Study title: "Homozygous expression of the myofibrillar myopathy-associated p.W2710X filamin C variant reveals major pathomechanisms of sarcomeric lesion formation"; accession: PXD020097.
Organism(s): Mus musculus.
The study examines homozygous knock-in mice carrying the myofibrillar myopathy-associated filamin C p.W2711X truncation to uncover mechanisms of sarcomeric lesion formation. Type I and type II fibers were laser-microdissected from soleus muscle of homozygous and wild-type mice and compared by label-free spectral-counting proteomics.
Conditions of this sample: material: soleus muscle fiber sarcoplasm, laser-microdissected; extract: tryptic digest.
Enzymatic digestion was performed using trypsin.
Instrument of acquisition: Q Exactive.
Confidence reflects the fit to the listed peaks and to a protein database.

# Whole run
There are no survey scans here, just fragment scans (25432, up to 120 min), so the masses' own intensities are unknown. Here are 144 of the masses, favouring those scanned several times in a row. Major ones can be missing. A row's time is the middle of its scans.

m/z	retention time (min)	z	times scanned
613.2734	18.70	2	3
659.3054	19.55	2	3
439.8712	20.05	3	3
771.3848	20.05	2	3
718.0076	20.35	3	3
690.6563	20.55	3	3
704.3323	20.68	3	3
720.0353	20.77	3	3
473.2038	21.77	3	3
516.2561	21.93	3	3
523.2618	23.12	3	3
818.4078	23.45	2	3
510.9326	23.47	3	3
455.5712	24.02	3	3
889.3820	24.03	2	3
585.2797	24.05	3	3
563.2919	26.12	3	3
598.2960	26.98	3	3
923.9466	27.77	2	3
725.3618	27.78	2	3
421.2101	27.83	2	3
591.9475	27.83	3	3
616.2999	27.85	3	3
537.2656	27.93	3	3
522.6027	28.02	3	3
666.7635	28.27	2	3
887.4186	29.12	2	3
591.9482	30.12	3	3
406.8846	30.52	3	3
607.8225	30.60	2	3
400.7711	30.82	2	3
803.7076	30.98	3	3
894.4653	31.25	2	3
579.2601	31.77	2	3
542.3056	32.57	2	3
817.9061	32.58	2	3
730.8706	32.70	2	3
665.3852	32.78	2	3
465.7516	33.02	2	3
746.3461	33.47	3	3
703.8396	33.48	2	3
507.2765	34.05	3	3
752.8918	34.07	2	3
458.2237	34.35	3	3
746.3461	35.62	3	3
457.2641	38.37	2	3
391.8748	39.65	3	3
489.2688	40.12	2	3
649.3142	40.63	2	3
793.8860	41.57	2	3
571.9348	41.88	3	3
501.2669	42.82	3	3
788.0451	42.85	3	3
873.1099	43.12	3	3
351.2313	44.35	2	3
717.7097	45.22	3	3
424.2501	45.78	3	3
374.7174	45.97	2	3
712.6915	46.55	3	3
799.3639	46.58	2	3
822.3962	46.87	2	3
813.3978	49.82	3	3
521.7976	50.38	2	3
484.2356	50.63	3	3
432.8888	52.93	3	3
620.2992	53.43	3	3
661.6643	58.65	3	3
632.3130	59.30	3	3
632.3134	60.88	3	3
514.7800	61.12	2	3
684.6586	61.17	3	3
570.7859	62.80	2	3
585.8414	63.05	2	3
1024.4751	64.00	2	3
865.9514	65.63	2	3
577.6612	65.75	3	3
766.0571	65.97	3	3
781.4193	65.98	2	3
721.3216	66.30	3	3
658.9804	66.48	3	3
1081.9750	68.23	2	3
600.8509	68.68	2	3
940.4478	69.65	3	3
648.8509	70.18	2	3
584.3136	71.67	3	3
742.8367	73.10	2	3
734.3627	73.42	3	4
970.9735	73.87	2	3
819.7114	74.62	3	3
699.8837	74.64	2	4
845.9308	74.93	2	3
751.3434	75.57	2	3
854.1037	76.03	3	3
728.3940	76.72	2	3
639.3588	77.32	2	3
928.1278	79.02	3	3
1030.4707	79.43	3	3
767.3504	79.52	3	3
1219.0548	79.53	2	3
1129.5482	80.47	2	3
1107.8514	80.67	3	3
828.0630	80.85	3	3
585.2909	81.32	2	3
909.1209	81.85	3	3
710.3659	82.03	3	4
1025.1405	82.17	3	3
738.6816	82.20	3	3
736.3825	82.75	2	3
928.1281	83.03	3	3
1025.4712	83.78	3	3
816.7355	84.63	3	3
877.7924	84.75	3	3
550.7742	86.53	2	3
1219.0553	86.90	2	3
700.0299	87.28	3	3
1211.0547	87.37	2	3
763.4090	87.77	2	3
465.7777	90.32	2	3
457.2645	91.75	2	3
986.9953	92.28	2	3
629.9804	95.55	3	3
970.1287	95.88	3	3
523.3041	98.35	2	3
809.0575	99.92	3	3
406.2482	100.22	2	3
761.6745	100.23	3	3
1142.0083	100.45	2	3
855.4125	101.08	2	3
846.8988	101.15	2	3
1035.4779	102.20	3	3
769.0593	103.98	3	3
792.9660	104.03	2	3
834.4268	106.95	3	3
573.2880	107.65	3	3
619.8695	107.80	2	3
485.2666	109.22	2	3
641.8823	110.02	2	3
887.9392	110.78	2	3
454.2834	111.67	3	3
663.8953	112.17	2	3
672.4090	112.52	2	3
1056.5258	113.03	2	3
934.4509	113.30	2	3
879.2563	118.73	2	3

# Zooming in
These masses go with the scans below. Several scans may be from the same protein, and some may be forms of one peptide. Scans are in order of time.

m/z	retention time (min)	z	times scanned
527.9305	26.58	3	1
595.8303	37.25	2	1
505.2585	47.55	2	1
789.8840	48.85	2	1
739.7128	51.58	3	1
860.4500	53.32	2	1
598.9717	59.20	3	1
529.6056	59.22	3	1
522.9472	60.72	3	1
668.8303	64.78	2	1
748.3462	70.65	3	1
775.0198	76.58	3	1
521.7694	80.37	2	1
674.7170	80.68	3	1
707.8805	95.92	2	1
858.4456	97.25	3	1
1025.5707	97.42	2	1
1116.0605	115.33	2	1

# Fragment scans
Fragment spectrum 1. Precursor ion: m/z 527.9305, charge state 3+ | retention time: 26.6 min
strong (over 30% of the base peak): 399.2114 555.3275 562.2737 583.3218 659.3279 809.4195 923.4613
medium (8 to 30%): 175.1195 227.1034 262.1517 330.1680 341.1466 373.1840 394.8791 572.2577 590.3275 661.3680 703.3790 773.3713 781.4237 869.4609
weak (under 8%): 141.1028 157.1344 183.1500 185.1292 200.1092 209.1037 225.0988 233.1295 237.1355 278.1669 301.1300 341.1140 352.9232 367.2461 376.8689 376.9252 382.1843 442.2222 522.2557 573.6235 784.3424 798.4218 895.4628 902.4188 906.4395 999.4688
Peptide: TDRPLPENPYHSR
How sure: 99%
Other possibilities: none
What each peak is:
y1+: 175.12
y3++: 200.11
internal HS: 225.10
internal PE: 227.10
y2+: 262.15
internal YH: 301.13
y5++: 330.17
internal PEN: 341.15
internal RPL: 367.25
b3+: 373.18
y3-NH3+: 382.18
y3+: 399.21
parent-NH3+++: 522.26
a5+: 555.33
y4+: 562.27
b5+: 583.32
y5+: 659.33
y6+: 773.37
a7+: 781.42
b7+: 809.42
a8+: 895.46
y7+: 902.42
b8-NH3+: 906.44
b8+: 923.46
y8+: 999.47

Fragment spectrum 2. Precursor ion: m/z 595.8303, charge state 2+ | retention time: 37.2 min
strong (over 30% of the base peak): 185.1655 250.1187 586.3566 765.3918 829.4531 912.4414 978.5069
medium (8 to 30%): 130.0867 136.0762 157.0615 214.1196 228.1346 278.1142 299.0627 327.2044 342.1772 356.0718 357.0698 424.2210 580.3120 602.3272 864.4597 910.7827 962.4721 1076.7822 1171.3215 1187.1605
Peptide: VINVNAK[Formyl]NYK
How sure: 90%
Other possibilities: none
What each peak is:
y1-NH3+: 130.09
immonium Y: 136.08
a2+: 185.17
internal NV: 214.12
internal IN: 228.13
internal NY-CO: 250.12
internal NY: 278.11
b3+: 327.20
internal NAK[Formyl]: 342.18
y3+: 424.22
y4+: 580.31
y6+: 765.39
y7+: 864.46
y8+: 978.51

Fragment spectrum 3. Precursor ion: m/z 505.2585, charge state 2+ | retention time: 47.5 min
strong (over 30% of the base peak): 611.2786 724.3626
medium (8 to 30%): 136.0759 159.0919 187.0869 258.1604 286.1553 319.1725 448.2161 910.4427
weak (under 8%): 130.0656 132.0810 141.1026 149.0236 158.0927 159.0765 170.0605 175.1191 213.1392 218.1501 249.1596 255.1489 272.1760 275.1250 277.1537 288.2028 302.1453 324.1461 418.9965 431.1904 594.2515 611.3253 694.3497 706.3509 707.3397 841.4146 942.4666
Peptide: VWLYEGSR
How sure: 99%
Other possibilities: none
What each peak is:
immonium Y: 136.08
y1-NH3+: 158.09
immonium W: 159.09
y1+: 175.12
internal LY-CO: 249.16
a2+: 258.16
internal LY: 277.15
b2+: 286.16
y3-NH3+: 302.15
y3+: 319.17
y4-NH3+: 431.19
y4+: 448.22
y5-NH3+: 594.25
y5+: 611.28
y6-H2O+: 706.35
y6-NH3+: 707.34
y6+: 724.36
y7+: 910.44

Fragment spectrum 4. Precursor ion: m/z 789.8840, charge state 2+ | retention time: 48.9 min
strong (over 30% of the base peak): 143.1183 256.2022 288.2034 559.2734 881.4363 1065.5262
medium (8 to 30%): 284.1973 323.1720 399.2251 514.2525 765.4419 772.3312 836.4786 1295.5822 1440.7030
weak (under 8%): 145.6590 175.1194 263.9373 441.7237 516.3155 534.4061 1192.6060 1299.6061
Peptide: [Carbamidomethyl]-ILDDPSPPQPGEEK
How sure: 40%
Other possibilities: none
What each peak is:
a1+: 143.12
a2+: 256.20
b2+: 284.20
internal PPQ: 323.17
b3+: 399.23
b4+: 514.25
y5+: 559.27
y8+: 881.44
y10+: 1065.53
y12+: 1295.58

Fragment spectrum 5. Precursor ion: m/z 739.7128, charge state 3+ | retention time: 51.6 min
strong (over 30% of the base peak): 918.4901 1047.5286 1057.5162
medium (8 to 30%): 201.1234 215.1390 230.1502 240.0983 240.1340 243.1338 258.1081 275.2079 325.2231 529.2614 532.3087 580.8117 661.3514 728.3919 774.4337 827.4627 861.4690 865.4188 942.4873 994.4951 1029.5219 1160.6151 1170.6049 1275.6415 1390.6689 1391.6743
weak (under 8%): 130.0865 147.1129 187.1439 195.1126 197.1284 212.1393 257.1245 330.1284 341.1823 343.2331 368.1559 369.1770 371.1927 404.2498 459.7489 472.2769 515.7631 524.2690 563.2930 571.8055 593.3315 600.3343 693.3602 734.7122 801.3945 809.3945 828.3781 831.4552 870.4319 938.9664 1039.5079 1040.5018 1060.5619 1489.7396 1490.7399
Peptide: TKLEQQVDDLEGSLEQEKK
How sure: 99%
Other possibilities: none
What each peak is:
y1-NH3+: 130.09
y1+: 147.11
internal SL: 201.12
b2-H2O+: 212.14
internal LE-CO: 215.14
b2+: 230.15
internal EQ-H2O: 240.10
internal LE: 243.13
internal QQ: 257.12
internal EQ: 258.11
y2+: 275.21
b3-H2O+: 325.22
internal VDD: 330.13
b3+: 343.23
internal LEQ: 371.19
y3+: 404.25
y8++: 459.75
b4+: 472.28
y9++: 524.27
b9++: 529.26
y4+: 532.31
y10-H2O++: 571.81
y10++: 580.81
b5+: 600.33
y5+: 661.35
b6+: 728.39
y6+: 774.43
y14++: 809.39
b7+: 827.46
y7+: 861.47
y8+: 918.49
b8+: 942.49
y17++: 994.50
y9-H2O+: 1029.52
b9-H2O+: 1039.51
y9+: 1047.53
b9+: 1057.52
y10+: 1160.62
b10+: 1170.60
y11+: 1275.64
y12+: 1390.67
y12+ isotope: 1391.67
y13+: 1489.74
y13+ isotope: 1490.74

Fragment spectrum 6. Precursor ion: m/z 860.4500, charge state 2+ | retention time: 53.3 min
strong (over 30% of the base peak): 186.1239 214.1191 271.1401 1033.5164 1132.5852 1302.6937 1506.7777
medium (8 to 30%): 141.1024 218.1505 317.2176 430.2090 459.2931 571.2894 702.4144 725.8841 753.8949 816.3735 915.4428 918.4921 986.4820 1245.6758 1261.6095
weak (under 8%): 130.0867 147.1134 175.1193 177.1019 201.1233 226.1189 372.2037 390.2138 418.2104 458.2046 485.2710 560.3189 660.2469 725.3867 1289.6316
Peptide: [Carbamidomethyl]-GVGFGLVDSEKDAAVAK
How sure: 60%
Other possibilities: none
What each peak is:
y1-NH3+: 130.09
y1+: 147.11
a2+: 186.12
y2-NH3+: 201.12
b2+: 214.12
y2+: 218.15
b3+: 271.14
y3+: 317.22
a4+: 390.21
b4+: 418.21
y5+: 459.29
y7+: 702.41
y14++: 725.39
y14++ isotope: 725.88
y15++: 753.89
y9+: 918.49
y10+: 1033.52
y11+: 1132.59
y12+: 1245.68
b12+: 1261.61
y13+: 1302.69
y15+: 1506.78

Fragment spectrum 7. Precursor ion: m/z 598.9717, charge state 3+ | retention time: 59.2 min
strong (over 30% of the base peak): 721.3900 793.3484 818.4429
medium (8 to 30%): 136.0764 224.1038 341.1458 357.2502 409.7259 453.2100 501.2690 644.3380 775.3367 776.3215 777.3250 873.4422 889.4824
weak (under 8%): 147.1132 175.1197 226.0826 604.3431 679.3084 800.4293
Peptide: [Carbamidomethyl]-SPPNPENIAPGYSGPLK
How sure: 75%
Other possibilities: none
What each peak is:
immonium Y: 136.08
y1+: 147.11
b2-H2O+: 224.10
internal NPE: 341.15
y3+: 357.25
y8++: 409.73
b4+: 453.21
b6+: 679.31
y7+: 721.39
b7-H2O+: 775.34
b7-NH3+: 776.32
b7+: 793.35
y8-H2O+: 800.43
y8+: 818.44
y9+: 889.48

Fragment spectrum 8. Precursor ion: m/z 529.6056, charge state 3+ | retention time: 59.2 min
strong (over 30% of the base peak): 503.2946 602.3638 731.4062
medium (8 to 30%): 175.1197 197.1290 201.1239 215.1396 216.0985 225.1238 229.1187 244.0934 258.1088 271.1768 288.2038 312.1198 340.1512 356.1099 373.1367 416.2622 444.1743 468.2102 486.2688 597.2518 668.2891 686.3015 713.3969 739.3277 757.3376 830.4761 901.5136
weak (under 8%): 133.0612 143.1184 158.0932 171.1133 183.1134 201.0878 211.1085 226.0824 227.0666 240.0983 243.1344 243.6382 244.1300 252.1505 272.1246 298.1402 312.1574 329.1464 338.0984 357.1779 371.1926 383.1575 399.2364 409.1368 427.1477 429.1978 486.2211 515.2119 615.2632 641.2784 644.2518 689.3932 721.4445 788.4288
Peptide: EIDQEAAVEVSQLR
How sure: 99%
Other possibilities: none
What each peak is:
internal AV-CO: 143.12
y1-NH3+: 158.09
internal AV: 171.11
y1+: 175.12
internal EA: 201.09
internal ID-CO: 201.12
a2+: 215.14
internal SQ: 216.10
b2-H2O+: 225.12
internal ID: 229.12
internal QE-H2O: 240.10
b2+: 243.13
y4-NH3++: 243.64
internal DQ: 244.09
y4++: 252.15
internal QE: 258.11
y2-NH3+: 271.18
internal EAA: 272.12
y2+: 288.20
internal QEA: 329.15
b3-H2O+: 340.15
internal IDQ: 357.18
internal EAAV: 371.19
internal DQE: 373.14
y3-NH3+: 399.24
y3+: 416.26
internal DQEA: 444.17
b4-H2O+: 468.21
b4+: 486.22
y4-NH3+: 486.27
y4+: 503.29
b5-H2O+: 597.25
y5+: 602.36
b5+: 615.26
b6-H2O+: 668.29
b6+: 686.30
y6-H2O+: 713.40
y6+: 731.41
b7-H2O+: 739.33
b7+: 757.34
y7+: 830.48
y8+: 901.51

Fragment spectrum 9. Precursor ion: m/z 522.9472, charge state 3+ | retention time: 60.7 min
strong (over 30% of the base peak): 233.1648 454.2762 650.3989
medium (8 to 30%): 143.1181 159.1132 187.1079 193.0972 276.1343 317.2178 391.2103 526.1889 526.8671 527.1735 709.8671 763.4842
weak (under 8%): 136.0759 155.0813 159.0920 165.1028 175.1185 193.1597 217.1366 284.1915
Peptide: no confident match

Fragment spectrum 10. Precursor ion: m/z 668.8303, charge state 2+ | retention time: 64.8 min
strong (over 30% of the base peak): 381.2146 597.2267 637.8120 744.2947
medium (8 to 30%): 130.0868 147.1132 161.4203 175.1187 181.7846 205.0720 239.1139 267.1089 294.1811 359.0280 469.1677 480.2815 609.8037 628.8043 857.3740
Peptide: [Formyl]-THSDQFLVSFK
How sure: 90%
Other possibilities: none
What each peak is:
y1-NH3+: 130.09
y1+: 147.11
a2+: 239.11
b2+: 267.11
y2+: 294.18
y3+: 381.21
b4+: 469.17
y4+: 480.28
b5+: 597.23
b6+: 744.29
b7+: 857.37

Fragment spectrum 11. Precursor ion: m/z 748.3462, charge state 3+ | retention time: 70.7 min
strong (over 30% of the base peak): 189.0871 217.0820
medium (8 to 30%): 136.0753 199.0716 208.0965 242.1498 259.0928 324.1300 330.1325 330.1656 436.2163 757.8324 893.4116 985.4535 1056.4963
Peptide: SELQASLEEAEASLEH[Carbamidomethyl]EEGK
How sure: 25%
Other possibilities: SELQASLEEAEASLEHE[Carbamidomethyl]EGK 5%; SELQASLEEAEASLEHEE[Carbamidomethyl]GK 5%; SELQASLEEAEASLE[Carbamidomethyl]HEEGK 5%
What each peak is (best match):
a2+: 189.09
b2-H2O+: 199.07
b2+: 217.08
internal LQ: 242.15
internal EE: 259.09
internal EH[Carbamidomethyl]: 324.13
b3+: 330.17
y13++: 757.83
y16++: 893.41
y8+: 985.45
y9+: 1056.50

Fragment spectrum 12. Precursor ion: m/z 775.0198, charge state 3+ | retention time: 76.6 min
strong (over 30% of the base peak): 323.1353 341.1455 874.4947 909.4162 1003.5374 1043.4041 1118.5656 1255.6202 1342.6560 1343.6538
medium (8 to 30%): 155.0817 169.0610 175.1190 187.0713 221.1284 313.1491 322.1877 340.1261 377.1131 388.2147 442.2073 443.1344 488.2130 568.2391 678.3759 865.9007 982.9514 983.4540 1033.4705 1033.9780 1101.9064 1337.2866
Peptide: EGATFSC[Carbamidomethyl]EVSHDEVPGLWFR
How sure: 99%
Other possibilities: none
What each peak is:
internal PG: 155.08
b2-H2O+: 169.06
y1+: 175.12
b2+: 187.07
y2+: 322.19
internal SHD: 340.13
b4-H2O+: 341.15
internal SC[Carbamidomethyl]E: 377.11
y6++: 388.21
b5-H2O+: 488.21
y5+: 678.38
y14++: 865.90
y7+: 874.49
y15++: 909.42
y16++: 982.95
y16++ isotope: 983.45
y8+: 1003.54
y17++: 1033.47
y17++ isotope: 1033.98
y9+: 1118.57
y10+: 1255.62
y11+: 1342.66
y11+ isotope: 1343.65

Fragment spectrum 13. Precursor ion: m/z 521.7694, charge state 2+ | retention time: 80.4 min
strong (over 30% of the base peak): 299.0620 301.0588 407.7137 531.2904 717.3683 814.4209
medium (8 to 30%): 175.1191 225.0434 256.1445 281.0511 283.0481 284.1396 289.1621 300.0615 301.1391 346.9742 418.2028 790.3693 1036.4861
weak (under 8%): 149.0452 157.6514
Peptide: unassigned

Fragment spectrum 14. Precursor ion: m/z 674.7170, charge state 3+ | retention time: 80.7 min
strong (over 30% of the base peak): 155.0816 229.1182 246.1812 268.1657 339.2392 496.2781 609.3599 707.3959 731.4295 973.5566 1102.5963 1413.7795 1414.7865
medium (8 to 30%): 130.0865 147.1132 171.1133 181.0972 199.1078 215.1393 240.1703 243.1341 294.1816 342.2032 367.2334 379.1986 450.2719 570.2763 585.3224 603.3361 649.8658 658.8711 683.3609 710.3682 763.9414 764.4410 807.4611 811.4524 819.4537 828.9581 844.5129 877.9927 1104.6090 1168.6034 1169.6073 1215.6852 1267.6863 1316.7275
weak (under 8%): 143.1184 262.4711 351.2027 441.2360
Peptide: PGIVELPTLEELKVEEVK
How sure: 99%
Other possibilities: none
What each peak is:
y1-NH3+: 130.09
internal GI-CO: 143.12
y1+: 147.11
b2+: 155.08
internal GI: 171.11
internal PT-H2O: 181.10
internal PT: 199.11
internal TL: 215.14
internal VE: 229.12
a3+: 240.17
internal EL: 243.13
y2+: 246.18
b3+: 268.17
a4+: 339.24
internal IVE: 342.20
b4+: 367.23
internal ELPT: 441.24
b5+: 496.28
internal PTLEE: 570.28
y5-H2O+: 585.32
y5+: 603.34
b6+: 609.36
y11-H2O++: 649.87
y11++: 658.87
internal PTLEEL: 683.36
y12++: 707.40
y6+: 731.43
y13++: 763.94
y13++ isotope: 764.44
b8+: 807.46
y14-H2O++: 819.45
y7+: 844.51
y15++: 877.99
y8+: 973.56
y9+: 1102.60
y10+: 1215.69
y11+: 1316.73
y12+: 1413.78
y12+ isotope: 1414.79

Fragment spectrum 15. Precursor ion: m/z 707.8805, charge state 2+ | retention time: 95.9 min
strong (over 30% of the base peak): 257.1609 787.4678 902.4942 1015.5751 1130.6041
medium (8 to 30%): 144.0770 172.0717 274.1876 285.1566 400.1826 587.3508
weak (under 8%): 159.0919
Peptide: [Carbamyl]-QLDLDSILAEVR
How sure: 85%
Other possibilities: none
What each peak is:
a1+: 144.08
b1+: 172.07
a2+: 257.16
y2+: 274.19
b2+: 285.16
b3+: 400.18
y5+: 587.35
y7+: 787.47
y8+: 902.49
y9+: 1015.58
y10+: 1130.60

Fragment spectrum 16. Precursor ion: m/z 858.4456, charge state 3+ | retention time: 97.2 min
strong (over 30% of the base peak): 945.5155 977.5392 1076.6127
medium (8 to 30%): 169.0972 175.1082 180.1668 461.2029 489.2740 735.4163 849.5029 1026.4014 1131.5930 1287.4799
Peptide: [Carbamidomethyl]-KGPAPLNLEVPAYEFTSDDVVVVG
How sure: 35%
Other possibilities: none
What each peak is:
internal PA: 169.10
y2+: 175.11
internal PAYE: 461.20
b9++: 489.27
b7+: 735.42
b9+: 977.54
b10+: 1076.61

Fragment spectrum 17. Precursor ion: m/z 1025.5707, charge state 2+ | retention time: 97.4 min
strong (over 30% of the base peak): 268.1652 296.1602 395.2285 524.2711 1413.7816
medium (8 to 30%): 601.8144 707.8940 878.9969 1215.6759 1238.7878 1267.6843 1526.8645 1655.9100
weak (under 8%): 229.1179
Peptide: [Formyl]-PGIVELPTLEELKVEEVK
How sure: 40%
Other possibilities: none
What each peak is:
internal VE: 229.12
a3+: 268.17
b3+: 296.16
b4+: 395.23
b5+: 524.27
y10+: 1215.68
y12+: 1413.78
y13+: 1526.86
y14+: 1655.91

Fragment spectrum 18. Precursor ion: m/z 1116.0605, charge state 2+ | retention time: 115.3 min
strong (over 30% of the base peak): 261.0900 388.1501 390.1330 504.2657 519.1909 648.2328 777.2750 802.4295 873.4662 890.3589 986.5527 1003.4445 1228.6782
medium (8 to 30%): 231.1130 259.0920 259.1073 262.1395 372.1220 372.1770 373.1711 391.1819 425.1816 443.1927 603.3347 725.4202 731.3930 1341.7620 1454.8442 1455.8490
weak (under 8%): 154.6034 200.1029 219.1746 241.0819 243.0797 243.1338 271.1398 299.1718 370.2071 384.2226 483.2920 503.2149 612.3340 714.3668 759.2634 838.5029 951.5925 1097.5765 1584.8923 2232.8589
Peptide: [Gln->pyro-Glu]-QFEMEELILELAAQVLEDK
How sure: 99%
Other possibilities: none
What each peak is:
internal AQ: 200.10
a2+: 231.11
internal EE-H2O: 241.08
internal EM-H2O: 243.08
internal EL: 243.13
internal EE: 259.09
b2+: 259.11
internal EM: 261.09
y2+: 262.14
internal AAQ: 271.14
internal AQV: 299.17
internal AAQV: 370.21
internal EME-H2O: 372.12
internal EEL: 372.18
y3-H2O+: 373.17
internal LAAQ: 384.22
b3+: 388.15
internal EME: 390.13
y3+: 391.18
internal MEEL: 503.21
y4+: 504.27
b4+: 519.19
y5+: 603.33
b5+: 648.23
y6-NH3+: 714.37
y6+: 731.39
b6-H2O+: 759.26
b6+: 777.28
y7+: 802.43
y8+: 873.47
b7+: 890.36
y9+: 986.55
b8+: 1003.44
y10-H2O+: 1097.58
y11+: 1228.68
y12+: 1341.76
y13+: 1454.84
y13+ isotope: 1455.85

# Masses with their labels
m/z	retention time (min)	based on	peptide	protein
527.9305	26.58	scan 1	TDRPLPENPYHSR	Ndufa8
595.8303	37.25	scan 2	VINVNAK[Formyl]NYK	Casq1
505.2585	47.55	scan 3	VWLYEGSR	Cpt1b
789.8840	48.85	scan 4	[Carbamidomethyl]-ILDDPSPPQPGEEK (only a guess)	Cpt1b, if the peptide is right
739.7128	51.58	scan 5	TKLEQQVDDLEGSLEQEKK	Myh4 (or a close relative)
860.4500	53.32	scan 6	[Carbamidomethyl]-GVGFGLVDSEKDAAVAK (uncertain)	Casq1, if the peptide is right
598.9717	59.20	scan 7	[Carbamidomethyl]-SPPNPENIAPGYSGPLK (uncertain)	Myoz2, if the peptide is right
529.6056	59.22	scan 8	EIDQEAAVEVSQLR	Uqcrfs1
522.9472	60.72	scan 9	unknown	-
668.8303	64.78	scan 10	[Formyl]-THSDQFLVSFK	Atp5f1c
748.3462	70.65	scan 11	SELQASLEEAEASLEH[Carbamidomethyl]EEGK (only a guess)	Myh4, if the peptide is right
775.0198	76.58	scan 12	EGATFSC[Carbamidomethyl]EVSHDEVPGLWFR	Obscn
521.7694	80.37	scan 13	unknown	-
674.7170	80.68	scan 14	PGIVELPTLEELKVEEVK	Ndufa8
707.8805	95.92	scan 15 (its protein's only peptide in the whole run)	[Carbamyl]-QLDLDSILAEVR	Krt72 (or a close relative), a contaminant (rests on one peptide)
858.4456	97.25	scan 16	[Carbamidomethyl]-KGPAPLNLEVPAYEFTSDDVVVVG (only a guess)	Uqcrfs1, if the peptide is right
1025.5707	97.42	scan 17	[Formyl]-PGIVELPTLEELKVEEVK (only a guess)	Ndufa8, if the peptide is right
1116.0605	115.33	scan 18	[Gln->pyro-Glu]-QFEMEELILELAAQVLEDK	Casq1

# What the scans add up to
- Scans 1 and 14: 2 peptides of NADH dehydrogenase [ubiquinone] 1 alpha subcomplex subunit 8 (Ndufa8, Q9DCJ5). These scans cover residues 2-19 and 133-145 of its 172 residues. Scan 17 may belong here too.
- Scans 2 and 18: 2 peptides of Calsequestrin-1 (Casq1, O09165). These scans cover residues 49-58 and 84-102 of its 405 residues. Scan 6 may belong here too.